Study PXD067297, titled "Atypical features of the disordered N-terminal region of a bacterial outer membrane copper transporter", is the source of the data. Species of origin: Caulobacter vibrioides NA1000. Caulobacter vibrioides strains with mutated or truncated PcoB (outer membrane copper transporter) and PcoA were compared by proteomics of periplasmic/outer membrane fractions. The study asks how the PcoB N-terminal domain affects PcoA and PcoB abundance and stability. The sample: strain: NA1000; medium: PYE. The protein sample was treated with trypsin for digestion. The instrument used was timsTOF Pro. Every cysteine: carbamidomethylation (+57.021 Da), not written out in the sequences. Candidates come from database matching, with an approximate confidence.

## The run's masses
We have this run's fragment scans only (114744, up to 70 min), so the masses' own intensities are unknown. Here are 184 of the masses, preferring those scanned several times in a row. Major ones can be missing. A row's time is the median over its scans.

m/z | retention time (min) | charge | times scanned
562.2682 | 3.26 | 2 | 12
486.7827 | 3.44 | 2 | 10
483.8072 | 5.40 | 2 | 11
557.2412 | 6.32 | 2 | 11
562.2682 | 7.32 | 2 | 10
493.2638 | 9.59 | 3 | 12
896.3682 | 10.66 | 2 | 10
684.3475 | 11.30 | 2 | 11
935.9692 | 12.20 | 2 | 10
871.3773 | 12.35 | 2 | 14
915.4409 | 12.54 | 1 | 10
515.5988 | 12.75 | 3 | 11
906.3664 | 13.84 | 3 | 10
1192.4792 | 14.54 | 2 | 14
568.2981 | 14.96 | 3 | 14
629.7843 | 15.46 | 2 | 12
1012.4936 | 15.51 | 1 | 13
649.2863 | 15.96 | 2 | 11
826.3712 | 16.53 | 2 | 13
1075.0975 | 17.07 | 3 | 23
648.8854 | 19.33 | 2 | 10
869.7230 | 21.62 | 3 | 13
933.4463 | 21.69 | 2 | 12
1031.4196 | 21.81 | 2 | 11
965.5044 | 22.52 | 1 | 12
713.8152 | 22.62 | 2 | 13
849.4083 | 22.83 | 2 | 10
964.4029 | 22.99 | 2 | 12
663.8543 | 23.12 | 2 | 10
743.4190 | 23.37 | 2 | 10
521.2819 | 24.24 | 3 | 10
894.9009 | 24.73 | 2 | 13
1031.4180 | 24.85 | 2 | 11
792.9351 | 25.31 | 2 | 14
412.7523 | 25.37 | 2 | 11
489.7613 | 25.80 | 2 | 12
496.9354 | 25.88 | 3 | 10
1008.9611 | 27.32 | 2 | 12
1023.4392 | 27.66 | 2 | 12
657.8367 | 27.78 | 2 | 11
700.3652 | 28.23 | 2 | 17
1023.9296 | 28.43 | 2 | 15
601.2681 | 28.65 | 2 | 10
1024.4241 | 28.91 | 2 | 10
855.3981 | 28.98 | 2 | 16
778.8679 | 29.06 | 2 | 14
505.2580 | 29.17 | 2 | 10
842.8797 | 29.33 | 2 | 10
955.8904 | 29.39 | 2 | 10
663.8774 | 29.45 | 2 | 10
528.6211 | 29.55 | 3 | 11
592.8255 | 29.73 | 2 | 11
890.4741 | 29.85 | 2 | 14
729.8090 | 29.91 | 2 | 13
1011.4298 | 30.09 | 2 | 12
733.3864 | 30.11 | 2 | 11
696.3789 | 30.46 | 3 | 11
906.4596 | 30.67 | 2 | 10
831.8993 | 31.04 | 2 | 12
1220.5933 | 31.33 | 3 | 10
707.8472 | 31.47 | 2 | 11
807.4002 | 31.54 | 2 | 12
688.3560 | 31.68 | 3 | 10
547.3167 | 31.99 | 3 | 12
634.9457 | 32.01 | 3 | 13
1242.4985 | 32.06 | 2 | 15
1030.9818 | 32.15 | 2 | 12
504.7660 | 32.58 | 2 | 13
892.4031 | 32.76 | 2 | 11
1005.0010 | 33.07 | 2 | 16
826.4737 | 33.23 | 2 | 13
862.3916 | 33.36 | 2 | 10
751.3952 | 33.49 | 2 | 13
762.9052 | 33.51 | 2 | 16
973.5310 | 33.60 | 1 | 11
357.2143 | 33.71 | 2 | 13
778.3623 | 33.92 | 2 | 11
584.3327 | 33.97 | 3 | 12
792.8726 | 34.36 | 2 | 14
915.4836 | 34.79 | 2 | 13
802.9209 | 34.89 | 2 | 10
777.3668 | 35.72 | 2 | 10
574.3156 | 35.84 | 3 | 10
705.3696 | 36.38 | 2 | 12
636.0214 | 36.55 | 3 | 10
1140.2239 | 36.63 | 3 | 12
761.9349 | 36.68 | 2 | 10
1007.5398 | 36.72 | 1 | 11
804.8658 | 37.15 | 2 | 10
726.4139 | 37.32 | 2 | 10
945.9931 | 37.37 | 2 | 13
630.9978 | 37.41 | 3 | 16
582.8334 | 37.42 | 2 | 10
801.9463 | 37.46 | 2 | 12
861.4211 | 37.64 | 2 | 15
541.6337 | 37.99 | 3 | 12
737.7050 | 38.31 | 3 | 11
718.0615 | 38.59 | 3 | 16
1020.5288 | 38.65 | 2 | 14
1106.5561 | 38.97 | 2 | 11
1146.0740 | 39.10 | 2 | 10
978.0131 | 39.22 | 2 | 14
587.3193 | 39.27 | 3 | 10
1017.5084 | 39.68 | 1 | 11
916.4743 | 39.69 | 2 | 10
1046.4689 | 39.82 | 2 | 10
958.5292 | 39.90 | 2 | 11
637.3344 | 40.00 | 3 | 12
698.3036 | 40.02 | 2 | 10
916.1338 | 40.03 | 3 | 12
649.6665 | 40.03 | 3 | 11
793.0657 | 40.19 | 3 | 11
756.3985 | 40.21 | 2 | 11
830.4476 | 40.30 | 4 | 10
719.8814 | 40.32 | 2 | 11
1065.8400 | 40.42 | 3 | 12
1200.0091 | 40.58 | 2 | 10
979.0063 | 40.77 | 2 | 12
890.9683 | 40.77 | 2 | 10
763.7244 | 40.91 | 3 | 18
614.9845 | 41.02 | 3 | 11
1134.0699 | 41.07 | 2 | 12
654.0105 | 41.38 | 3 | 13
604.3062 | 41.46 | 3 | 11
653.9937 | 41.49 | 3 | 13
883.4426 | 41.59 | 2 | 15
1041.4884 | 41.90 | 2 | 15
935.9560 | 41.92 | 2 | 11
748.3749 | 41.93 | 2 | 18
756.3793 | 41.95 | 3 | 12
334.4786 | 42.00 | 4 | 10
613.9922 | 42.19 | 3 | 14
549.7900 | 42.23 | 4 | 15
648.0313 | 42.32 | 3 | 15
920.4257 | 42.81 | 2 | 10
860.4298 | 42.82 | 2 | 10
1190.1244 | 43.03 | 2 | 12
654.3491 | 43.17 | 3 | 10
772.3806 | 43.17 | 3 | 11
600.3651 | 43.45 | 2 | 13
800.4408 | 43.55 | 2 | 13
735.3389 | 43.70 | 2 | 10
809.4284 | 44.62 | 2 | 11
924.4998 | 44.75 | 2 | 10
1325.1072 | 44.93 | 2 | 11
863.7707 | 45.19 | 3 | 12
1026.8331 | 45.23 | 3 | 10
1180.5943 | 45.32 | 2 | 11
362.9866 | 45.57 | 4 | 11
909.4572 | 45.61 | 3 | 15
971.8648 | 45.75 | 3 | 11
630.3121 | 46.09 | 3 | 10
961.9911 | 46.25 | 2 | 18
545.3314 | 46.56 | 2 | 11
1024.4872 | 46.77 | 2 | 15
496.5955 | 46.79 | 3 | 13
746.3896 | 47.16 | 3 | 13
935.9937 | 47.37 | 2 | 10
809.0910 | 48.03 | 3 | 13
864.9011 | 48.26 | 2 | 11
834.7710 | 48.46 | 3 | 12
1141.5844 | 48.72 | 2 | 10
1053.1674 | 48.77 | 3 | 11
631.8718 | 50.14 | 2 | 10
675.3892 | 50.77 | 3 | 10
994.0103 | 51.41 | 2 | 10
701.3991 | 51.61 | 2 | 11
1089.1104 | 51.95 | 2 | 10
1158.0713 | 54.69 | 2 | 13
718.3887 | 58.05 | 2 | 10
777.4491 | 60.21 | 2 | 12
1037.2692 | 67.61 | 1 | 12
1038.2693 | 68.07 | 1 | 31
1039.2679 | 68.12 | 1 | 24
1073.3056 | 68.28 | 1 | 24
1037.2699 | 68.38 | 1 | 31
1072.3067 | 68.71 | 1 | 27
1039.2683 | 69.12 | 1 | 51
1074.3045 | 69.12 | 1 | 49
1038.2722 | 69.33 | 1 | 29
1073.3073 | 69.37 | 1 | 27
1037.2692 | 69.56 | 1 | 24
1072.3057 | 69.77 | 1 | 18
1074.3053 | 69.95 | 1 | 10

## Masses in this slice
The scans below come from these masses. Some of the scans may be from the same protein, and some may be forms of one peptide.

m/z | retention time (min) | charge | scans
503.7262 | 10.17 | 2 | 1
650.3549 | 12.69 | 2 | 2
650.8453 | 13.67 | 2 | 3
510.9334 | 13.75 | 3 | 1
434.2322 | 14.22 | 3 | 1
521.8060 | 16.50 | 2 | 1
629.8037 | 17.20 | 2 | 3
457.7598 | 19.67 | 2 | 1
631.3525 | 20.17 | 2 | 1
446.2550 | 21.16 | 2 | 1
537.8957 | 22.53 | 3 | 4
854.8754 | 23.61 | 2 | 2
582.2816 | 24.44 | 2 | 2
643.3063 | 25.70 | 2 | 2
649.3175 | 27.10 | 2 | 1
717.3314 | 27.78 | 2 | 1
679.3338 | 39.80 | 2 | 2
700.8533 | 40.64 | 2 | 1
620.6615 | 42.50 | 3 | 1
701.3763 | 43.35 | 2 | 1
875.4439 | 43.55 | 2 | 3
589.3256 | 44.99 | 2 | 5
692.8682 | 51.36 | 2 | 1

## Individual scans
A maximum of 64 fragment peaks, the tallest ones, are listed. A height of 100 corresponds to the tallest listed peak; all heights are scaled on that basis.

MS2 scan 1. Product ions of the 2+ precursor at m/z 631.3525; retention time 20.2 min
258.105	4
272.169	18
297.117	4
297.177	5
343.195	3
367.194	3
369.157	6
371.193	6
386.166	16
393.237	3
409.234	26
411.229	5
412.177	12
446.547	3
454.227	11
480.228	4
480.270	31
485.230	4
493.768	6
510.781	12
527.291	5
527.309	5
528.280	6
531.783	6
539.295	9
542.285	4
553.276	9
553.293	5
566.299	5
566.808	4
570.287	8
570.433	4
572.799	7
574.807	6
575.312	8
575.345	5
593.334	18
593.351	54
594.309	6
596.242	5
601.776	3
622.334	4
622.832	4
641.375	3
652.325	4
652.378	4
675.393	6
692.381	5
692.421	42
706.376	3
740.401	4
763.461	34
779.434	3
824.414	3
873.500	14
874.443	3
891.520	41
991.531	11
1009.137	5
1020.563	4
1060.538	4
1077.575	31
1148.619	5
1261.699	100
Proposed sequence: LAGEQAVLAHPR [0.99]
What each peak is:
258.105	4	unassigned
272.169	18	y2
297.117	4	unassigned
297.177	5	unassigned
343.195	3	a4
367.194	3	unassigned
369.157	6	unassigned
371.193	6	b4
386.166	16	internal AGEQ
393.237	3	unassigned
409.234	26	y3
411.229	5	unassigned
412.177	12	unassigned
446.547	3	unassigned
454.227	11	unassigned
480.228	4	unassigned
480.270	31	y4
485.230	4	unassigned
493.768	6	unassigned
510.781	12	y9^2
527.291	5	unassigned
527.309	5	unassigned
528.280	6	unassigned
531.783	6	unassigned
539.295	9	y10^2
542.285	4	unassigned
553.276	9	unassigned
553.293	5	unassigned
566.299	5	y11-17^2
566.808	4	unassigned
570.287	8	b6
570.433	4	unassigned
572.799	7	unassigned
574.807	6	y11^2
575.312	8	y11^2 M+1
575.345	5	unassigned
593.334	18	unassigned
593.351	54	y5
594.309	6	unassigned
596.242	5	unassigned
601.776	3	unassigned
622.334	4	unassigned
622.832	4	parent-17^2
641.375	3	unassigned
652.325	4	b7-17
652.378	4	unassigned
675.393	6	y6-17
692.381	5	unassigned
692.421	42	y6
706.376	3	unassigned
740.401	4	unassigned
763.461	34	y7
779.434	3	unassigned
824.414	3	unassigned
873.500	14	unassigned
874.443	3	unassigned
891.520	41	y8
991.531	11	unassigned
1009.137	5	unassigned
1020.563	4	y9
1060.538	4	y10-17
1077.575	31	y10
1148.619	5	y11
1261.699	100	parent

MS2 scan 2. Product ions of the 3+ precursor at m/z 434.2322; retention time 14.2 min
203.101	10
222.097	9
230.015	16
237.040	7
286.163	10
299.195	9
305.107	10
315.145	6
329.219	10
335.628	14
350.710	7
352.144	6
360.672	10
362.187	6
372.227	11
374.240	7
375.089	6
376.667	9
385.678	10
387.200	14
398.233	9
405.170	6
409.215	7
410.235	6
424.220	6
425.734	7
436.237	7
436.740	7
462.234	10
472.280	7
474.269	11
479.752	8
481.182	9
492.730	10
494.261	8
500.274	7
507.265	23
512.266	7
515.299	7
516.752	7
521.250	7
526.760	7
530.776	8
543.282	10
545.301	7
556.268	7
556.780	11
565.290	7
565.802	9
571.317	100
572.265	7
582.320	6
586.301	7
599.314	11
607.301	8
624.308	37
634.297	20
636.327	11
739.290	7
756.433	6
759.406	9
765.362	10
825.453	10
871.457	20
Proposed sequence: GIATSN[+0.9840]GKPAVER [0.99]
What each peak is:
203.101	10	unassigned
222.097	9	unassigned
230.015	16	unassigned
237.040	7	unassigned
286.163	10	y5^2
299.195	9	unassigned
305.107	10	unassigned
315.145	6	unassigned
329.219	10	unassigned
335.628	14	unassigned
350.710	7	unassigned
352.144	6	unassigned
360.672	10	unassigned
362.187	6	unassigned
372.227	11	unassigned
374.240	7	unassigned
375.089	6	unassigned
376.667	9	unassigned
385.678	10	unassigned
387.200	14	unassigned
398.233	9	unassigned
405.170	6	unassigned
409.215	7	unassigned
410.235	6	unassigned
424.220	6	unassigned
425.734	7	unassigned
436.237	7	y8^2
436.740	7	y8^2 M+1
462.234	10	unassigned
472.280	7	unassigned
474.269	11	y4
479.752	8	y9^2
481.182	9	unassigned
492.730	10	unassigned
494.261	8	unassigned
500.274	7	unassigned
507.265	23	unassigned
512.266	7	unassigned
515.299	7	unassigned
516.752	7	unassigned
521.250	7	unassigned
526.760	7	unassigned
530.776	8	unassigned
543.282	10	unassigned
545.301	7	unassigned
556.268	7	unassigned
556.780	11	y11-18^2
565.290	7	unassigned
565.802	9	y11^2
571.317	100	y5
572.265	7	unassigned
582.320	6	unassigned
586.301	7	unassigned
599.314	11	unassigned
607.301	8	unassigned
624.308	37	unassigned
634.297	20	unassigned
636.327	11	unassigned
739.290	7	unassigned
756.433	6	y7
759.406	9	unassigned
765.362	10	unassigned
825.453	10	unassigned
871.457	20	y8

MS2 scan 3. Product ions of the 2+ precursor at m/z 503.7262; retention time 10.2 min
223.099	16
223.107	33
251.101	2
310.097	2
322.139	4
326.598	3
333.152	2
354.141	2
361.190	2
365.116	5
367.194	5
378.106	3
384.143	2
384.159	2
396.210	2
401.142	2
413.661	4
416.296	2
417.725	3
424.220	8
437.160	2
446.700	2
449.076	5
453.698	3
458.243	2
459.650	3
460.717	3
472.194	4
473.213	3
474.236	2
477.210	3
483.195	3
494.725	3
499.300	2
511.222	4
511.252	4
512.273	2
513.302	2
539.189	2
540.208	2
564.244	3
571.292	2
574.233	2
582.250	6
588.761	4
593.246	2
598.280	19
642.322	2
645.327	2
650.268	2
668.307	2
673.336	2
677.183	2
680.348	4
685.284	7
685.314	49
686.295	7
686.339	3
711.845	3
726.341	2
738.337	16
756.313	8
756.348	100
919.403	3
Proposed sequence: SYASSSGGYK [0.99]
What each peak is:
223.099	16	unassigned
223.107	33	a2
251.101	2	b2
310.097	2	unassigned
322.139	4	b3
326.598	3	unassigned
333.152	2	unassigned
354.141	2	unassigned
361.190	2	unassigned
365.116	5	unassigned
367.194	5	y3
378.106	3	unassigned
384.143	2	unassigned
384.159	2	unassigned
396.210	2	unassigned
401.142	2	unassigned
413.661	4	unassigned
416.296	2	unassigned
417.725	3	unassigned
424.220	8	y4
437.160	2	unassigned
446.700	2	unassigned
449.076	5	unassigned
453.698	3	unassigned
458.243	2	unassigned
459.650	3	unassigned
460.717	3	unassigned
472.194	4	unassigned
473.213	3	unassigned
474.236	2	unassigned
477.210	3	unassigned
483.195	3	unassigned
494.725	3	parent-18^2
499.300	2	unassigned
511.222	4	unassigned
511.252	4	y5
512.273	2	unassigned
513.302	2	unassigned
539.189	2	unassigned
540.208	2	unassigned
564.244	3	unassigned
571.292	2	unassigned
574.233	2	unassigned
582.250	6	unassigned
588.761	4	unassigned
593.246	2	unassigned
598.280	19	y6
642.322	2	unassigned
645.327	2	unassigned
650.268	2	unassigned
668.307	2	unassigned
673.336	2	unassigned
677.183	2	unassigned
680.348	4	unassigned
685.284	7	unassigned
685.314	49	y7
686.295	7	unassigned
686.339	3	unassigned
711.845	3	unassigned
726.341	2	unassigned
738.337	16	y8-18
756.313	8	unassigned
756.348	100	y8
919.403	3	y9

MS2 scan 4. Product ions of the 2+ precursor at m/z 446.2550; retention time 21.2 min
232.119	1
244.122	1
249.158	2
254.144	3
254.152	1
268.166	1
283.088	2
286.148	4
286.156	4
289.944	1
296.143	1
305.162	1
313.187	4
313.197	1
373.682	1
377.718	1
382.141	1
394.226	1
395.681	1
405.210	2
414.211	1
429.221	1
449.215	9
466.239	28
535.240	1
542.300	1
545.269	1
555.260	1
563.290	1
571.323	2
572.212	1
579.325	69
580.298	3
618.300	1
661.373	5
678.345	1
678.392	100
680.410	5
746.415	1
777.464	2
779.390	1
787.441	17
Proposed sequence: NVVLYQR [0.99]
What each peak is:
232.119	1	unassigned
244.122	1	unassigned
249.158	2	unassigned
254.144	3	unassigned
254.152	1	unassigned
268.166	1	unassigned
283.088	2	unassigned
286.148	4	y2-17
286.156	4	unassigned
289.944	1	unassigned
296.143	1	unassigned
305.162	1	unassigned
313.187	4	b3
313.197	1	unassigned
373.682	1	unassigned
377.718	1	unassigned
382.141	1	unassigned
394.226	1	unassigned
395.681	1	unassigned
405.210	2	internal LYQ
414.211	1	unassigned
429.221	1	unassigned
449.215	9	y3-17
466.239	28	y3
535.240	1	unassigned
542.300	1	unassigned
545.269	1	unassigned
555.260	1	unassigned
563.290	1	unassigned
571.323	2	b5-18
572.212	1	unassigned
579.325	69	y4
580.298	3	unassigned
618.300	1	unassigned
661.373	5	unassigned
678.345	1	unassigned
678.392	100	y5
680.410	5	unassigned
746.415	1	unassigned
777.464	2	y6
779.390	1	unassigned
787.441	17	unassigned

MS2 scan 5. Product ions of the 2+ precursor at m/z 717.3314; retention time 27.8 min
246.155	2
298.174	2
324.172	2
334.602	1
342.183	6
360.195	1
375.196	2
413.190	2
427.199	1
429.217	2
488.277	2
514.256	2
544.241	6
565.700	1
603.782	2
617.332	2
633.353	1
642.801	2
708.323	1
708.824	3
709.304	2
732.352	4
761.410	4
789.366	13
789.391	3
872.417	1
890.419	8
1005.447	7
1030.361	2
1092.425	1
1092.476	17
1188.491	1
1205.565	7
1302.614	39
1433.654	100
Proposed sequence: MPISDTGDELEAR [0.99]
What each peak is:
246.155	2	y2
298.174	2	internal PIS
324.172	2	b3-18
334.602	1	unassigned
342.183	6	b3
360.195	1	unassigned
375.196	2	y3
413.190	2	unassigned
427.199	1	unassigned
429.217	2	b4
488.277	2	y4
514.256	2	unassigned
544.241	6	b5
565.700	1	unassigned
603.782	2	unassigned
617.332	2	y5
633.353	1	unassigned
642.801	2	y12-18^2
708.323	1	parent-18^2
708.824	3	parent-17^2
709.304	2	unassigned
732.352	4	y6
761.410	4	unassigned
789.366	13	y7
789.391	3	unassigned
872.417	1	y8-18
890.419	8	y8
1005.447	7	y9
1030.361	2	unassigned
1092.425	1	unassigned
1092.476	17	y10
1188.491	1	b11
1205.565	7	y11
1302.614	39	y12
1433.654	100	parent

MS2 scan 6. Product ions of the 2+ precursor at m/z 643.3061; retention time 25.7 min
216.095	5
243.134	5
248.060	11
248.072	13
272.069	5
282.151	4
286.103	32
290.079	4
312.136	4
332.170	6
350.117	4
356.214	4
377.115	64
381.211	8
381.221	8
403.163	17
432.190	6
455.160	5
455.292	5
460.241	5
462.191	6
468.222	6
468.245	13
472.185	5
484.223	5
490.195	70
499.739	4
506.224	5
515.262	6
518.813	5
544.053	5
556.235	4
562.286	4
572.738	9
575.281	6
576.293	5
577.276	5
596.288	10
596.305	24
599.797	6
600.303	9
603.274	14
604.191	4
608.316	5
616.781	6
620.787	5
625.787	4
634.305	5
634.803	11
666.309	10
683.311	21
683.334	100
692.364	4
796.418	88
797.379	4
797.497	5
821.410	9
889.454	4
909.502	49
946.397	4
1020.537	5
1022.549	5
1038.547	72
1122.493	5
Proposed sequence: SCELLSQSYAK [0.99]
What each peak is:
216.095	5	unassigned
243.134	5	internal EL
248.060	11	unassigned
248.072	13	b2
272.069	5	internal CE-18
282.151	4	unassigned
286.103	32	unassigned
290.079	4	internal CE
312.136	4	unassigned
332.170	6	unassigned
350.117	4	unassigned
356.214	4	internal ELL
377.115	64	b3
381.211	8	y3
381.221	8	unassigned
403.163	17	internal CEL
432.190	6	unassigned
455.160	5	unassigned
455.292	5	unassigned
460.241	5	unassigned
462.191	6	unassigned
468.222	6	unassigned
468.245	13	y4
472.185	5	b4-18
484.223	5	unassigned
490.195	70	b4
499.739	4	unassigned
506.224	5	unassigned
515.262	6	unassigned
518.813	5	unassigned
544.053	5	unassigned
556.235	4	unassigned
562.286	4	unassigned
572.738	9	unassigned
575.281	6	a5
576.293	5	unassigned
577.276	5	unassigned
596.288	10	unassigned
596.305	24	y5
599.797	6	y10^2
600.303	9	y10^2 M+1
603.274	14	b5
604.191	4	unassigned
608.316	5	unassigned
616.781	6	unassigned
620.787	5	unassigned
625.787	4	unassigned
634.305	5	parent-18^2
634.803	11	parent-17^2
666.309	10	y6-17
683.311	21	unassigned
683.334	100	y6
692.364	4	unassigned
796.418	88	y7
797.379	4	unassigned
797.497	5	unassigned
821.410	9	unassigned
889.454	4	unassigned
909.502	49	y8
946.397	4	unassigned
1020.537	5	y9-18
1022.549	5	unassigned
1038.547	72	y9
1122.493	5	b10-17

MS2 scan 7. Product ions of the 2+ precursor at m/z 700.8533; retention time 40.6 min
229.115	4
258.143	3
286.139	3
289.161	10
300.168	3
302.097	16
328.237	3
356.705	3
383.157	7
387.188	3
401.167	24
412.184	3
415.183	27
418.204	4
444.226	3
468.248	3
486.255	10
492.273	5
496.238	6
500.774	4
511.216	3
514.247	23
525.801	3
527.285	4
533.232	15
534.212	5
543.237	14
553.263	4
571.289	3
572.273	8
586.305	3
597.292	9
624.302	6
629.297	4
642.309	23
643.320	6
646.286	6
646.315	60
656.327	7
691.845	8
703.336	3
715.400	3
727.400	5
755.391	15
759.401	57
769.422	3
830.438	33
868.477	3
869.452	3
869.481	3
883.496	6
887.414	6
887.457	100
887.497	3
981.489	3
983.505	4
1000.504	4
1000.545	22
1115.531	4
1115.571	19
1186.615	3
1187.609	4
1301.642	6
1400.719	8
Proposed sequence: VDADLGAILDENR [0.99]
What each peak is:
229.115	4	unassigned
258.143	3	a3
286.139	3	b3
289.161	10	y2
300.168	3	unassigned
302.097	16	internal DAD
328.237	3	unassigned
356.705	3	unassigned
383.157	7	b4-18
387.188	3	unassigned
401.167	24	b4
412.184	3	unassigned
415.183	27	internal DADL
418.204	4	y3
444.226	3	unassigned
468.248	3	unassigned
486.255	10	a5
492.273	5	unassigned
496.238	6	b5-18
500.774	4	y9^2
511.216	3	unassigned
514.247	23	b5
525.801	3	unassigned
527.285	4	unassigned
533.232	15	y4
534.212	5	unassigned
543.237	14	unassigned
553.263	4	b6-18
571.289	3	unassigned
572.273	8	unassigned
586.305	3	unassigned
597.292	9	unassigned
624.302	6	b7-18
629.297	4	y5-17
642.309	23	b7
643.320	6	unassigned
646.286	6	unassigned
646.315	60	y5
656.327	7	unassigned
691.845	8	parent-18^2
703.336	3	unassigned
715.400	3	unassigned
727.400	5	a8
755.391	15	b8
759.401	57	y6
769.422	3	unassigned
830.438	33	y7
868.477	3	b9
869.452	3	y8-18
869.481	3	b9 M+1
883.496	6	unassigned
887.414	6	unassigned
887.457	100	y8
887.497	3	unassigned
981.489	3	unassigned
983.505	4	b10
1000.504	4	unassigned
1000.545	22	y9
1115.531	4	unassigned
1115.571	19	y10
1186.615	3	y11
1187.609	4	y11 M+1
1301.642	6	y12
1400.719	8	unassigned

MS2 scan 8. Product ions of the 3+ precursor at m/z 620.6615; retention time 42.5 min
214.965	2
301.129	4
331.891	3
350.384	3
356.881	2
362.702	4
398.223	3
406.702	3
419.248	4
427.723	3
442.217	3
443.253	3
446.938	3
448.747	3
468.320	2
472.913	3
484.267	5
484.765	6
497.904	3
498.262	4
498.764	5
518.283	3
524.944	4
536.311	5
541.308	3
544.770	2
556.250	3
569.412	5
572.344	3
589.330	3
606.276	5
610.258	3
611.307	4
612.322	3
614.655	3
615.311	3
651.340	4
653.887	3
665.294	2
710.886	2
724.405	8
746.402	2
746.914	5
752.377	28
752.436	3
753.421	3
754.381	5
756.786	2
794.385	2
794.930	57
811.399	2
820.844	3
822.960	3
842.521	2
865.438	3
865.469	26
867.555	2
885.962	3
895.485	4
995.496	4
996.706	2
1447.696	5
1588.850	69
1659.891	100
Proposed sequence: AEAPADKQALITDLFEK [0.99]
What each peak is:
214.965	2	unassigned
301.129	4	unassigned
331.891	3	unassigned
350.384	3	unassigned
356.881	2	unassigned
362.702	4	unassigned
398.223	3	unassigned
406.702	3	unassigned
419.248	4	unassigned
427.723	3	unassigned
442.217	3	unassigned
443.253	3	unassigned
446.938	3	unassigned
448.747	3	unassigned
468.320	2	unassigned
472.913	3	unassigned
484.267	5	unassigned
484.765	6	unassigned
497.904	3	unassigned
498.262	4	b10^2
498.764	5	b10^2 M+1
518.283	3	unassigned
524.944	4	unassigned
536.311	5	y4
541.308	3	unassigned
544.770	2	unassigned
556.250	3	unassigned
569.412	5	unassigned
572.344	3	unassigned
589.330	3	y10^2
606.276	5	unassigned
610.258	3	unassigned
611.307	4	unassigned
612.322	3	unassigned
614.655	3	parent-18^3
615.311	3	unassigned
651.340	4	y5
653.887	3	unassigned
665.294	2	unassigned
710.886	2	y12^2
724.405	8	unassigned
746.402	2	y13^2
746.914	5	unassigned
752.377	28	y6
752.436	3	unassigned
753.421	3	unassigned
754.381	5	unassigned
756.786	2	unassigned
794.385	2	unassigned
794.930	57	y14^2
811.399	2	b8
820.844	3	unassigned
822.960	3	unassigned
842.521	2	unassigned
865.438	3	unassigned
865.469	26	y7
867.555	2	unassigned
885.962	3	y16-18^2
895.485	4	unassigned
995.496	4	b10
996.706	2	unassigned
1447.696	5	unassigned
1588.850	69	y14
1659.891	100	y15

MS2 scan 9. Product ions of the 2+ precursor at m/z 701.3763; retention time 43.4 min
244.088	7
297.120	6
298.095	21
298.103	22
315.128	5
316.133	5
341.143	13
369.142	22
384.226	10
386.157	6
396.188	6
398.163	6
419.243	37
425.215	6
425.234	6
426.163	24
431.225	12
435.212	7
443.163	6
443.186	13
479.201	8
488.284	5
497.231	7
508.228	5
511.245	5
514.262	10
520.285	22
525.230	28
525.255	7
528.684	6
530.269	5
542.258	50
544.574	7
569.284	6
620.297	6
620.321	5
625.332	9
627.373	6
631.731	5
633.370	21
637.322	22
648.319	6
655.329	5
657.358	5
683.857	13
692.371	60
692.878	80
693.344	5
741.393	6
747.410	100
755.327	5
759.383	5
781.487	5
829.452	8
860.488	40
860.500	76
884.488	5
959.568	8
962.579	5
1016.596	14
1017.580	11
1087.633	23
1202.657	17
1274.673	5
Proposed sequence: QADAGVINLTPFR [0.99]
What each peak is:
244.088	7	unassigned
297.120	6	b3-18
298.095	21	unassigned
298.103	22	b3-17
315.128	5	b3
316.133	5	unassigned
341.143	13	unassigned
369.142	22	b4-17
384.226	10	internal GVIN
386.157	6	unassigned
396.188	6	unassigned
398.163	6	unassigned
419.243	37	y3
425.215	6	unassigned
425.234	6	unassigned
426.163	24	b5-17
431.225	12	unassigned
435.212	7	unassigned
443.163	6	unassigned
443.186	13	b5
479.201	8	unassigned
488.284	5	unassigned
497.231	7	unassigned
508.228	5	unassigned
511.245	5	unassigned
514.262	10	a6
520.285	22	y4
525.230	28	b6-17
525.255	7	unassigned
528.684	6	unassigned
530.269	5	unassigned
542.258	50	b6
544.574	7	unassigned
569.284	6	unassigned
620.297	6	unassigned
620.321	5	unassigned
625.332	9	unassigned
627.373	6	unassigned
631.731	5	unassigned
633.370	21	y5
637.322	22	b7-18
648.319	6	unassigned
655.329	5	b7
657.358	5	unassigned
683.857	13	unassigned
692.371	60	parent-18^2
692.878	80	parent-17^2
693.344	5	unassigned
741.393	6	unassigned
747.410	100	y6
755.327	5	unassigned
759.383	5	unassigned
781.487	5	unassigned
829.452	8	unassigned
860.488	40	unassigned
860.500	76	y7
884.488	5	unassigned
959.568	8	y8
962.579	5	unassigned
1016.596	14	y9
1017.580	11	unassigned
1087.633	23	y10
1202.657	17	y11
1274.673	5	unassigned

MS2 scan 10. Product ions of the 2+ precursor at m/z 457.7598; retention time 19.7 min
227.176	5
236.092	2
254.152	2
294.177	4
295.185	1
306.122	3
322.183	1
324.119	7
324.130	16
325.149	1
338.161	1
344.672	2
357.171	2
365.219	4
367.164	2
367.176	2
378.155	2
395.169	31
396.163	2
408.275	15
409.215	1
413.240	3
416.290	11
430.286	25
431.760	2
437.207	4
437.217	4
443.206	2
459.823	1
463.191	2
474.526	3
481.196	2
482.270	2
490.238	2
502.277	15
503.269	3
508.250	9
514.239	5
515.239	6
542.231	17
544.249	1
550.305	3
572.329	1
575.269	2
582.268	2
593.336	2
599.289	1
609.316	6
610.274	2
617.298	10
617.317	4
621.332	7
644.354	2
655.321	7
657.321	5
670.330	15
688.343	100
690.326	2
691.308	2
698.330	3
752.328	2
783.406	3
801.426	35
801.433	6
Proposed sequence: LIADHAFK [0.99]
What each peak is:
227.176	5	b2
236.092	2	unassigned
254.152	2	unassigned
294.177	4	y2
295.185	1	unassigned
306.122	3	unassigned
322.183	1	unassigned
324.119	7	unassigned
324.130	16	internal ADH
325.149	1	unassigned
338.161	1	unassigned
344.672	2	y6^2
357.171	2	unassigned
365.219	4	y3
367.164	2	unassigned
367.176	2	unassigned
378.155	2	unassigned
395.169	31	internal ADHA
396.163	2	unassigned
408.275	15	unassigned
409.215	1	unassigned
413.240	3	b4
416.290	11	unassigned
430.286	25	unassigned
431.760	2	unassigned
437.207	4	unassigned
437.217	4	internal IADH
443.206	2	unassigned
459.823	1	unassigned
463.191	2	unassigned
474.526	3	unassigned
481.196	2	unassigned
482.270	2	unassigned
490.238	2	unassigned
502.277	15	y4
503.269	3	unassigned
508.250	9	unassigned
514.239	5	unassigned
515.239	6	unassigned
542.231	17	unassigned
544.249	1	unassigned
550.305	3	b5
572.329	1	unassigned
575.269	2	unassigned
582.268	2	unassigned
593.336	2	unassigned
599.289	1	y5-18
609.316	6	unassigned
610.274	2	unassigned
617.298	10	y5
617.317	4	unassigned
621.332	7	b6
644.354	2	unassigned
655.321	7	unassigned
657.321	5	unassigned
670.330	15	y6-18
688.343	100	y6
690.326	2	unassigned
691.308	2	unassigned
698.330	3	unassigned
752.328	2	unassigned
783.406	3	y7-18
801.426	35	y7
801.433	6	unassigned

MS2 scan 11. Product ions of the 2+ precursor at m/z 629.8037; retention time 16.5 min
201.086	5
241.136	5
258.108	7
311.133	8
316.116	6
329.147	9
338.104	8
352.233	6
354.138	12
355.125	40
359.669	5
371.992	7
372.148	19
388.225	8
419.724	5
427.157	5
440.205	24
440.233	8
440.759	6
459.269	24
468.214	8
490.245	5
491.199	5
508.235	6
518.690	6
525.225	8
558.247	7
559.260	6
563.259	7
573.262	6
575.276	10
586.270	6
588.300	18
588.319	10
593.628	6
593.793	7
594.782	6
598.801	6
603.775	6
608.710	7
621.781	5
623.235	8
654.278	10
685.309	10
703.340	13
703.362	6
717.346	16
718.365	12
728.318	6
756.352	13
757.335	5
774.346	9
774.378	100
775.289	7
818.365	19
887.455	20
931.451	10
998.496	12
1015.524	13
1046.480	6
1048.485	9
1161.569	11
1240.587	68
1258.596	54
Proposed sequence: QDQIGEEAVNR [0.99]
What each peak is:
201.086	5	unassigned
241.136	5	unassigned
258.108	7	unassigned
311.133	8	unassigned
316.116	6	internal GEE
329.147	9	unassigned
338.104	8	unassigned
352.233	6	unassigned
354.138	12	b3-18
355.125	40	b3-17
359.669	5	unassigned
371.992	7	unassigned
372.148	19	b3
388.225	8	y3
419.724	5	unassigned
427.157	5	unassigned
440.205	24	unassigned
440.233	8	unassigned
440.759	6	unassigned
459.269	24	y4
468.214	8	b4-17
490.245	5	unassigned
491.199	5	unassigned
508.235	6	unassigned
518.690	6	unassigned
525.225	8	b5-17
558.247	7	unassigned
559.260	6	unassigned
563.259	7	unassigned
573.262	6	unassigned
575.276	10	unassigned
586.270	6	unassigned
588.300	18	unassigned
588.319	10	y5
593.628	6	unassigned
593.793	7	unassigned
594.782	6	unassigned
598.801	6	unassigned
603.775	6	unassigned
608.710	7	unassigned
621.781	5	unassigned
623.235	8	unassigned
654.278	10	b6-17
685.309	10	unassigned
703.340	13	unassigned
703.362	6	unassigned
717.346	16	y6
718.365	12	unassigned
728.318	6	unassigned
756.352	13	y7-18
757.335	5	y7-17
774.346	9	unassigned
774.378	100	y7
775.289	7	unassigned
818.365	19	unassigned
887.455	20	y8
931.451	10	unassigned
998.496	12	y9-17
1015.524	13	y9
1046.480	6	unassigned
1048.485	9	unassigned
1161.569	11	unassigned
1240.587	68	unassigned
1258.596	54	parent

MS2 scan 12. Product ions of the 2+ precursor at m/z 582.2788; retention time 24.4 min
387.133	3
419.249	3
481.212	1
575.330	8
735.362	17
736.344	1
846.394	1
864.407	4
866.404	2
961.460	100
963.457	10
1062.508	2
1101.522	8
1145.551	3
Proposed sequence: TTPECGVMLR [0.99]
What each peak is:
387.133	3	internal PEC
419.249	3	y3
481.212	1	unassigned
575.330	8	y5
735.362	17	y6
736.344	1	unassigned
846.394	1	y7-18
864.407	4	y7
866.404	2	unassigned
961.460	100	y8
963.457	10	unassigned
1062.508	2	y9
1101.522	8	unassigned
1145.551	3	unassigned

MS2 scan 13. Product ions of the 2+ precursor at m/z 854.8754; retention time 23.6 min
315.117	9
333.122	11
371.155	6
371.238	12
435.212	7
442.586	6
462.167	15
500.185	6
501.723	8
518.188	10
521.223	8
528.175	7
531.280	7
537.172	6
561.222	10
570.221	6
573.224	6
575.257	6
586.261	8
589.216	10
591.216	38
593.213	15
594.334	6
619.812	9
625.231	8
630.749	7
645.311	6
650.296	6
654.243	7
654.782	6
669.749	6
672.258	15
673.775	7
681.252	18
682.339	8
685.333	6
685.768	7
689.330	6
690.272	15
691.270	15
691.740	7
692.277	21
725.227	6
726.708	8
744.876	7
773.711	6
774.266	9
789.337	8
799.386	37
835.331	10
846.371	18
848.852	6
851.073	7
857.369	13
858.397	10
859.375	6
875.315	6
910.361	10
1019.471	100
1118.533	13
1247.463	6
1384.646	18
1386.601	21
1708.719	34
Proposed sequence: ATCEEVYGPGNCVPR [0.99]
What each peak is:
315.117	9	b3-18
333.122	11	b3
371.155	6	unassigned
371.238	12	y3
435.212	7	unassigned
442.586	6	unassigned
462.167	15	b4
500.185	6	unassigned
501.723	8	y9-17^2
518.188	10	internal CEEV
521.223	8	internal EEVY
528.175	7	unassigned
531.280	7	unassigned
537.172	6	unassigned
561.222	10	unassigned
570.221	6	unassigned
573.224	6	unassigned
575.257	6	unassigned
586.261	8	unassigned
589.216	10	unassigned
591.216	38	b5
593.213	15	unassigned
594.334	6	unassigned
619.812	9	unassigned
625.231	8	unassigned
630.749	7	unassigned
645.311	6	y5
650.296	6	unassigned
654.243	7	unassigned
654.782	6	unassigned
669.749	6	unassigned
672.258	15	b6-18
673.775	7	unassigned
681.252	18	unassigned
682.339	8	unassigned
685.333	6	unassigned
685.768	7	unassigned
689.330	6	unassigned
690.272	15	b6
691.270	15	unassigned
691.740	7	unassigned
692.277	21	unassigned
725.227	6	unassigned
726.708	8	unassigned
744.876	7	unassigned
773.711	6	unassigned
774.266	9	unassigned
789.337	8	unassigned
799.386	37	y7
835.331	10	b7-18
846.371	18	parent-17^2
848.852	6	unassigned
851.073	7	unassigned
857.369	13	unassigned
858.397	10	unassigned
859.375	6	unassigned
875.315	6	unassigned
910.361	10	b8
1019.471	100	y9
1118.533	13	y10
1247.463	6	unassigned
1384.646	18	unassigned
1386.601	21	unassigned
1708.719	34	unassigned

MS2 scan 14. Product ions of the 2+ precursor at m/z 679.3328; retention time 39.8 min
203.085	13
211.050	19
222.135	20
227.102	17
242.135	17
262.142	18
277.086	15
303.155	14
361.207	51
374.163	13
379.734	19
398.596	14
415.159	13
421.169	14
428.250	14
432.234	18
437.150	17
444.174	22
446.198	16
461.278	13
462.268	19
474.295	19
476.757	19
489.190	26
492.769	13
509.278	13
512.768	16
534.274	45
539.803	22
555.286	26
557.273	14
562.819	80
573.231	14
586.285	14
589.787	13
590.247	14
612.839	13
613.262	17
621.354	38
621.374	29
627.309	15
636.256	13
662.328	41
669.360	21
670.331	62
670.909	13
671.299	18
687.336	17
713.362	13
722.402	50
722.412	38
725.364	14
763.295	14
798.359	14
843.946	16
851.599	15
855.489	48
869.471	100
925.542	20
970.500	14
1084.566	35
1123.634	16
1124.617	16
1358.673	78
Proposed sequence: SGENTFTFIVDK [0.99]
What each peak is:
203.085	13	unassigned
211.050	19	unassigned
222.135	20	unassigned
227.102	17	unassigned
242.135	17	unassigned
262.142	18	y2
277.086	15	unassigned
303.155	14	unassigned
361.207	51	y3
374.163	13	unassigned
379.734	19	unassigned
398.596	14	unassigned
415.159	13	unassigned
421.169	14	unassigned
428.250	14	unassigned
432.234	18	unassigned
437.150	17	unassigned
444.174	22	unassigned
446.198	16	unassigned
461.278	13	internal TFIV
462.268	19	unassigned
474.295	19	y4
476.757	19	y8-18^2
489.190	26	b5
492.769	13	unassigned
509.278	13	internal FTFI
512.768	16	unassigned
534.274	45	y9-17^2
539.803	22	unassigned
555.286	26	unassigned
557.273	14	unassigned
562.819	80	unassigned
573.231	14	unassigned
586.285	14	unassigned
589.787	13	unassigned
590.247	14	unassigned
612.839	13	unassigned
613.262	17	unassigned
621.354	38	y5
621.374	29	unassigned
627.309	15	y11-17^2
636.256	13	b6
662.328	41	unassigned
669.360	21	unassigned
670.331	62	parent-18^2
670.909	13	unassigned
671.299	18	unassigned
687.336	17	unassigned
713.362	13	unassigned
722.402	50	unassigned
722.412	38	y6
725.364	14	unassigned
763.295	14	unassigned
798.359	14	unassigned
843.946	16	unassigned
851.599	15	unassigned
855.489	48	unassigned
869.471	100	y7
925.542	20	unassigned
970.500	14	unassigned
1084.566	35	y9
1123.634	16	unassigned
1124.617	16	unassigned
1358.673	78	unassigned

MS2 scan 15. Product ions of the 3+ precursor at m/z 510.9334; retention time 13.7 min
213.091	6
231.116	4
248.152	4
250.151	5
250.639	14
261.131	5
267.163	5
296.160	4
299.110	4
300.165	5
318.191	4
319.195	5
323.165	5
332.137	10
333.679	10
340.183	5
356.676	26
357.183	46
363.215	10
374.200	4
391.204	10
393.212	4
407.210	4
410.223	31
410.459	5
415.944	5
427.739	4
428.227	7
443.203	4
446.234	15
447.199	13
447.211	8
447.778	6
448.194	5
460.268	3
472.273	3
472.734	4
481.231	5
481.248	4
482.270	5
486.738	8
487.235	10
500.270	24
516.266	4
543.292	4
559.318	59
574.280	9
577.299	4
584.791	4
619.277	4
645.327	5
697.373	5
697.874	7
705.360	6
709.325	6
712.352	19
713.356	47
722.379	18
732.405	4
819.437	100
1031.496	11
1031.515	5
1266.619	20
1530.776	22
Proposed sequence: HKPHPDPYLEAAR [0.99]
What each peak is:
213.091	6	unassigned
231.116	4	unassigned
248.152	4	b2-18
250.151	5	unassigned
250.639	14	b4^2
261.131	5	unassigned
267.163	5	unassigned
296.160	4	unassigned
299.110	4	unassigned
300.165	5	y3-17
318.191	4	unassigned
319.195	5	unassigned
323.165	5	unassigned
332.137	10	unassigned
333.679	10	unassigned
340.183	5	unassigned
356.676	26	b6^2
357.183	46	unassigned
363.215	10	b3
374.200	4	unassigned
391.204	10	unassigned
393.212	4	unassigned
407.210	4	unassigned
410.223	31	y7^2
410.459	5	unassigned
415.944	5	unassigned
427.739	4	unassigned
428.227	7	y4-18
443.203	4	unassigned
446.234	15	y4
447.199	13	internal PHPD
447.211	8	unassigned
447.778	6	unassigned
448.194	5	unassigned
460.268	3	internal KPHP
472.273	3	unassigned
472.734	4	unassigned
481.231	5	unassigned
481.248	4	unassigned
482.270	5	b4-18
486.738	8	b8^2
487.235	10	unassigned
500.270	24	b4
516.266	4	y9^2
543.292	4	unassigned
559.318	59	y5
574.280	9	unassigned
577.299	4	unassigned
584.791	4	y10^2
619.277	4	unassigned
645.327	5	internal PYLEAA
697.373	5	y12^2
697.874	7	y12^2 M+1
705.360	6	y6-17
709.325	6	unassigned
712.352	19	b6
713.356	47	unassigned
722.379	18	y6
732.405	4	unassigned
819.437	100	y7
1031.496	11	unassigned
1031.515	5	y9
1266.619	20	unassigned
1530.776	22	parent

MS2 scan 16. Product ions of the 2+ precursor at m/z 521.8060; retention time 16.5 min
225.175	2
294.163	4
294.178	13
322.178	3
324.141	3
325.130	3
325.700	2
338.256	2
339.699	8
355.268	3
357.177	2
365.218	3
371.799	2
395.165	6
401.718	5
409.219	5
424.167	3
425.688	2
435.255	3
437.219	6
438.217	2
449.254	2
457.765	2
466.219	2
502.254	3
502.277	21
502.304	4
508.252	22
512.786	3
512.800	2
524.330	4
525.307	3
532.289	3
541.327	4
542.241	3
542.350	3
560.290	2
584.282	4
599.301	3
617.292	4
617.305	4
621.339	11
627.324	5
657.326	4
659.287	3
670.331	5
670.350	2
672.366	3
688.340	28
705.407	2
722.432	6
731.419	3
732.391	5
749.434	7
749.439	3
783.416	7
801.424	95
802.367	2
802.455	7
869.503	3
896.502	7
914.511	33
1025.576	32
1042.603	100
Against scan 10, this peptide measures about 128.09 Da heavier. Shared peaks include that scan's y2, y3, y4, y5, y6 and y7. Moved by the same mass: scan 10's b2 to 355.268 (b3 here), b4 to 541.327 (b5 here), b6 to 749.434 (b7 here).
Proposed sequence: KLIADHAFK [0.99]
What each peak is:
225.175	2	unassigned
294.163	4	unassigned
294.178	13	y2
322.178	3	unassigned
324.141	3	unassigned
325.130	3	unassigned
325.700	2	unassigned
338.256	2	unassigned
339.699	8	b6^2
355.268	3	b3
357.177	2	unassigned
365.218	3	y3
371.799	2	unassigned
395.165	6	internal ADHA
401.718	5	unassigned
409.219	5	unassigned
424.167	3	unassigned
425.688	2	unassigned
435.255	3	unassigned
437.219	6	unassigned
438.217	2	unassigned
449.254	2	y8-17^2
457.765	2	y8^2
466.219	2	unassigned
502.254	3	unassigned
502.277	21	y4
502.304	4	unassigned
508.252	22	unassigned
512.786	3	unassigned
512.800	2	parent-18^2
524.330	4	unassigned
525.307	3	unassigned
532.289	3	unassigned
541.327	4	b5
542.241	3	unassigned
542.350	3	unassigned
560.290	2	unassigned
584.282	4	unassigned
599.301	3	y5-18
617.292	4	unassigned
617.305	4	y5
621.339	11	unassigned
627.324	5	unassigned
657.326	4	unassigned
659.287	3	unassigned
670.331	5	y6-18
670.350	2	unassigned
672.366	3	unassigned
688.340	28	y6
705.407	2	unassigned
722.432	6	unassigned
731.419	3	b7-18
732.391	5	b7-17
749.434	7	b7
749.439	3	unassigned
783.416	7	y7-18
801.424	95	y7
802.367	2	unassigned
802.455	7	unassigned
869.503	3	unassigned
896.502	7	b8
914.511	33	y8
1025.576	32	unassigned
1042.603	100	parent

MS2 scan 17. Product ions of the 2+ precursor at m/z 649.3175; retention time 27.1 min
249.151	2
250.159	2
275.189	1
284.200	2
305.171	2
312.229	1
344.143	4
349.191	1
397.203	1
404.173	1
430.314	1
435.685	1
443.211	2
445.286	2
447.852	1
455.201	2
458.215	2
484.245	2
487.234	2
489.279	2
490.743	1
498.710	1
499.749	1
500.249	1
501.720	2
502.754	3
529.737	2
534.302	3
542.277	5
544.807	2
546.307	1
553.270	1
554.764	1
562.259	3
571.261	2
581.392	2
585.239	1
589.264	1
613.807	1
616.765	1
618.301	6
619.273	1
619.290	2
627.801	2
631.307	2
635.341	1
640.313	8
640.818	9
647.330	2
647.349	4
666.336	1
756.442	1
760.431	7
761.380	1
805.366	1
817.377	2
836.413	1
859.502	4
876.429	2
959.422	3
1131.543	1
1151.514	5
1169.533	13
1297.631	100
Proposed sequence: no confident match

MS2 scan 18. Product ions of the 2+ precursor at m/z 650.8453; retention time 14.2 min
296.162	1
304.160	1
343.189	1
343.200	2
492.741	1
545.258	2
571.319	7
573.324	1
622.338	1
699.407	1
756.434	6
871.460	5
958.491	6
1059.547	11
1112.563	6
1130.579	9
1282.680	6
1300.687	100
The same neutral mass as scan 2, in a different charge state and at about the same time. Recurring here: scan 2's y5, y7 and y8.
Proposed sequence: GIATSN[+0.9840]GKPAVER [0.99]
What each peak is:
296.162	1	unassigned
304.160	1	y2
343.189	1	unassigned
343.200	2	b4
492.741	1	unassigned
545.258	2	b6
571.319	7	y5
573.324	1	unassigned
622.338	1	y12^2
699.407	1	y6
756.434	6	y7
871.460	5	y8
958.491	6	y9
1059.547	11	y10
1112.563	6	y11-18
1130.579	9	y11
1282.680	6	unassigned
1300.687	100	parent

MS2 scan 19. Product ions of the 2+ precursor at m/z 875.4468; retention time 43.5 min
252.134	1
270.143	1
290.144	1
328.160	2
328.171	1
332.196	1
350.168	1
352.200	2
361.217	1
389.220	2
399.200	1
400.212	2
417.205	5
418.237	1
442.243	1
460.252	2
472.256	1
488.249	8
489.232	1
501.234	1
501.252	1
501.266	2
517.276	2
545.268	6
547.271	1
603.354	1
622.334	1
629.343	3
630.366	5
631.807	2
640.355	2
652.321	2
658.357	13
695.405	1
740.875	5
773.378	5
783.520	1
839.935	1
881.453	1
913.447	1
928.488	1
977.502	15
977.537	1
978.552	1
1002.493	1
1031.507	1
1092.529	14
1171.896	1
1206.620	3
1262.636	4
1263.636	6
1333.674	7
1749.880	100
Proposed sequence: APTFAGIDPYNTVIDR [0.99]
What each peak is:
252.134	1	b3-18
270.143	1	b3
290.144	1	y2
328.160	2	unassigned
328.171	1	unassigned
332.196	1	unassigned
350.168	1	unassigned
352.200	2	unassigned
361.217	1	unassigned
389.220	2	a4
399.200	1	b4-18
400.212	2	unassigned
417.205	5	b4
418.237	1	unassigned
442.243	1	unassigned
460.252	2	a5
472.256	1	unassigned
488.249	8	b5
489.232	1	internal IDPY
501.234	1	unassigned
501.252	1	unassigned
501.266	2	unassigned
517.276	2	a6
545.268	6	b6
547.271	1	unassigned
603.354	1	y5
622.334	1	unassigned
629.343	3	unassigned
630.366	5	unassigned
631.807	2	unassigned
640.355	2	b7-18
652.321	2	unassigned
658.357	13	b7
695.405	1	unassigned
740.875	5	y13^2
773.378	5	b8
783.520	1	unassigned
839.935	1	y15^2
881.453	1	unassigned
913.447	1	unassigned
928.488	1	unassigned
977.502	15	y8
977.537	1	unassigned
978.552	1	unassigned
1002.493	1	unassigned
1031.507	1	unassigned
1092.529	14	y9
1171.896	1	unassigned
1206.620	3	unassigned
1262.636	4	y11
1263.636	6	unassigned
1333.674	7	y12
1749.880	100	parent

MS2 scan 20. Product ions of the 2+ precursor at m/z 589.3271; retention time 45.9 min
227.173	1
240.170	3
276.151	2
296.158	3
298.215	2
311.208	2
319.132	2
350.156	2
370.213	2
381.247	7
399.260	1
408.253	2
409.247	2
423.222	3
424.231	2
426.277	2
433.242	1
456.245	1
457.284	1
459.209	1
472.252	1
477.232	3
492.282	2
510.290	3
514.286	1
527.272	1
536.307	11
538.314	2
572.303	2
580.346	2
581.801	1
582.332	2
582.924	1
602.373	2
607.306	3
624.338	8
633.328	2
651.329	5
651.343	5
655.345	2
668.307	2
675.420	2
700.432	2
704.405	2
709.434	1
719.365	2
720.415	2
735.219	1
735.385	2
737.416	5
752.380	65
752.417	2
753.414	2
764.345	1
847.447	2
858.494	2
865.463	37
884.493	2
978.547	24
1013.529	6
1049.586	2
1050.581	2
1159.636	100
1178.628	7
Compared with scan 8, the neutral mass is about 682.32 Da lighter. The peaks in common include scan 8's y4, y5, y6 and y7.
Proposed sequence: QALITDLFEK [0.99]
What each peak is:
227.173	1	internal LI
240.170	3	unassigned
276.151	2	y2
296.158	3	b3-17
298.215	2	unassigned
311.208	2	unassigned
319.132	2	unassigned
350.156	2	unassigned
370.213	2	unassigned
381.247	7	unassigned
399.260	1	internal ALIT
408.253	2	unassigned
409.247	2	b4-17
423.222	3	y3
424.231	2	y7-18^2
426.277	2	unassigned
433.242	1	unassigned
456.245	1	unassigned
457.284	1	unassigned
459.209	1	unassigned
472.252	1	unassigned
477.232	3	internal TDLF
492.282	2	unassigned
510.290	3	b5-17
514.286	1	unassigned
527.272	1	unassigned
536.307	11	y4
538.314	2	unassigned
572.303	2	unassigned
580.346	2	unassigned
581.801	1	unassigned
582.332	2	unassigned
582.924	1	unassigned
602.373	2	unassigned
607.306	3	unassigned
624.338	8	b6-18
633.328	2	y5-18
651.329	5	y5
651.343	5	unassigned
655.345	2	unassigned
668.307	2	unassigned
675.420	2	unassigned
700.432	2	unassigned
704.405	2	unassigned
709.434	1	unassigned
719.365	2	unassigned
720.415	2	unassigned
735.219	1	unassigned
735.385	2	unassigned
737.416	5	b7-18
752.380	65	y6
752.417	2	unassigned
753.414	2	unassigned
764.345	1	unassigned
847.447	2	y7-18
858.494	2	unassigned
865.463	37	y7
884.493	2	b8-18
978.547	24	y8
1013.529	6	b9-18
1049.586	2	y9
1050.581	2	y9 M+1
1159.636	100	unassigned
1178.628	7	unassigned

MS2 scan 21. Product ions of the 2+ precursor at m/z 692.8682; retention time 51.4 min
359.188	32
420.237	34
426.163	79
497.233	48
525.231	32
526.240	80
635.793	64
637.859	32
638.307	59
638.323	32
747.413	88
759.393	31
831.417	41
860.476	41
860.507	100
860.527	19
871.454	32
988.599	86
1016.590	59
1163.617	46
Compared with scan 9, the neutral mass is about 17.02 Da lighter. Shared peaks include scan 9's y6, y7 and y9. Shifted by that mass: that scan's b5 to 426.163, b6 to 525.231, b7 to 638.307.
Proposed sequence: [-17.0265]-QADAGVINLTPFR [0.90]
What each peak is:
359.188	32	unassigned
420.237	34	unassigned
426.163	79	b5
497.233	48	a6
525.231	32	b6
526.240	80	unassigned
635.793	64	unassigned
637.859	32	unassigned
638.307	59	b7
638.323	32	unassigned
747.413	88	y6
759.393	31	unassigned
831.417	41	unassigned
860.476	41	unassigned
860.507	100	y7
860.527	19	unassigned
871.454	32	unassigned
988.599	86	unassigned
1016.590	59	y9
1163.617	46	unassigned

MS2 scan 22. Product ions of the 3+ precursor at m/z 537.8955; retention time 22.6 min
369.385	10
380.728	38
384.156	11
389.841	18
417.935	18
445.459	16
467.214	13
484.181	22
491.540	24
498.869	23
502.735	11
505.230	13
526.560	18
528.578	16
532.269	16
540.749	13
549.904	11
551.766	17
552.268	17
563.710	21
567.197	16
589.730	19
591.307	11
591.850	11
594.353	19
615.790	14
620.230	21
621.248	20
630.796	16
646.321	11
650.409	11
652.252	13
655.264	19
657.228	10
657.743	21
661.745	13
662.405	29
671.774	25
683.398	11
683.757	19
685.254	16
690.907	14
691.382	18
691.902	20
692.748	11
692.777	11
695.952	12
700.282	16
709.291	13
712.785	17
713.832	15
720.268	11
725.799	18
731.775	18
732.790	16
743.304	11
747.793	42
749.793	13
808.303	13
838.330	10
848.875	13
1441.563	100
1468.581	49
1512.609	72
Proposed sequence: unknown

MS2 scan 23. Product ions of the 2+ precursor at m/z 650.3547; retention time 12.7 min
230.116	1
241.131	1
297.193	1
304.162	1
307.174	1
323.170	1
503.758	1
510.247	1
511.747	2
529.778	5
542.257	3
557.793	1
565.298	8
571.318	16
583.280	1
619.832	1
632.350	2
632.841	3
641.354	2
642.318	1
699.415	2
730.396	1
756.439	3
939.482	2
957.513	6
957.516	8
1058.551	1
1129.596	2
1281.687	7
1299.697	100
Relative to scan 18, this peptide measures about 0.98 Da lighter. Shared peaks include that scan's y2, y5, y6 and y7. Moved by the same mass: scan 18's y9 to 957.513, y10 to 1058.551, y11 to 1129.596.
Proposed sequence: GIATSNGKPAVER [0.99]
What each peak is:
230.116	1	unassigned
241.131	1	unassigned
297.193	1	internal KPA
304.162	1	y2
307.174	1	unassigned
323.170	1	unassigned
503.758	1	unassigned
510.247	1	unassigned
511.747	2	unassigned
529.778	5	y10^2
542.257	3	unassigned
557.793	1	unassigned
565.298	8	y11^2
571.318	16	y5
583.280	1	b7-18
619.832	1	unassigned
632.350	2	unassigned
632.841	3	unassigned
641.354	2	parent-18^2
642.318	1	unassigned
699.415	2	y6
730.396	1	unassigned
756.439	3	y7
939.482	2	unassigned
957.513	6	y9
957.516	8	unassigned
1058.551	1	y10
1129.596	2	y11
1281.687	7	unassigned
1299.697	100	parent

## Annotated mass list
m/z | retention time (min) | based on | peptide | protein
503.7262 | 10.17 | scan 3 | SYASSSGGYK | Conserved hypothetical membrane protein (A0A0H3CAP1)
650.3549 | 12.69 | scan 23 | GIATSNGKPAVER | Phosphatase/phosphohexomutase family protein (A0A0H3C8E9)
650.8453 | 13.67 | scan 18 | GIATSN[+0.9840]GKPAVER | Phosphatase/phosphohexomutase family protein (A0A0H3C8E9)
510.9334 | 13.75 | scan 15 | HKPHPDPYLEAAR | Phosphatase/phosphohexomutase family protein (A0A0H3C8E9)
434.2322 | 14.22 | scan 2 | GIATSN[+0.9840]GKPAVER | Phosphatase/phosphohexomutase family protein (A0A0H3C8E9)
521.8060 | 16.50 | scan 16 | KLIADHAFK | Aminopeptidase N (A0A0H3CCT8)
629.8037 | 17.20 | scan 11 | QDQIGEEAVNR | Aminopeptidase N (A0A0H3CCT8)
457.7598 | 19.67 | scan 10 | LIADHAFK | Aminopeptidase N (A0A0H3CCT8)
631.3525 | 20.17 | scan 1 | LAGEQAVLAHPR | dTDP-4-dehydrorhamnose reductase (A0A0H3CFS1)
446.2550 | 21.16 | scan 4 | NVVLYQR | Aminopeptidase N (A0A0H3CCT8)
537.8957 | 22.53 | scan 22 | unlabelled | -
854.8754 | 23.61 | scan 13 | ATCEEVYGPGNCVPR | Conserved hypothetical membrane protein (A0A0H3CAP1)
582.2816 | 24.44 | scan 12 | TTPECGVMLR | Phosphatase/phosphohexomutase family protein (A0A0H3C8E9)
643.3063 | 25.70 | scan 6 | SCELLSQSYAK | UDP-N-acetylglucosamine 4-epimerase (A0A0H3CC61)
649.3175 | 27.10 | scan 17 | unlabelled | -
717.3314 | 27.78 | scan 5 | MPISDTGDELEAR | Nucleoside 2-deoxyribosyltransferase (A0A0H3CBF8)
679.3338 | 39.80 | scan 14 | SGENTFTFIVDK | Aminopeptidase N (A0A0H3CCT8)
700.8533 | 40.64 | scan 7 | VDADLGAILDENR | Nucleoside 2-deoxyribosyltransferase (A0A0H3CBF8)
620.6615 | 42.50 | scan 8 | AEAPADKQALITDLFEK | Aminopeptidase N (A0A0H3CCT8)
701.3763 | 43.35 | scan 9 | QADAGVINLTPFR | Nucleoside 2-deoxyribosyltransferase (A0A0H3CBF8)
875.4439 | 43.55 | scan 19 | APTFAGIDPYNTVIDR | Aminopeptidase N (A0A0H3CCT8)
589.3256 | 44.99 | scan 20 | QALITDLFEK | Aminopeptidase N (A0A0H3CCT8)
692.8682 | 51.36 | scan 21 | [-17.0265]-QADAGVINLTPFR | Nucleoside 2-deoxyribosyltransferase (A0A0H3CBF8)

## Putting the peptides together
- Scans 2, 12, 15, 18 and 23: 3 peptides of Phosphatase/phosphohexomutase family protein (CCNA_02181, A0A0H3C8E9). These scans cover residues 52-61, 110-122 and 145-157 of its 221 residues.
- Scans 3 and 13: 2 peptides of Conserved hypothetical membrane protein (CCNA_02451, A0A0H3CAP1). These scans cover residues 89-103 and 200-209 of its 214 residues.
- Scans 4, 8, 10, 11, 14, 16, 19 and 20: 8 peptides of Aminopeptidase N (CCNA_03680, A0A0H3CCT8). These scans cover residues 1025-1035, 1039-1047, 1063-1079, 1146-1152 and 1157-1184 of its 1195 residues.
- Scans 5, 7, 9 and 21: 3 peptides of Nucleoside 2-deoxyribosyltransferase (CCNA_02201, A0A0H3CBF8). These scans cover residues 43-55, 67-79 and 119-131 of its 186 residues.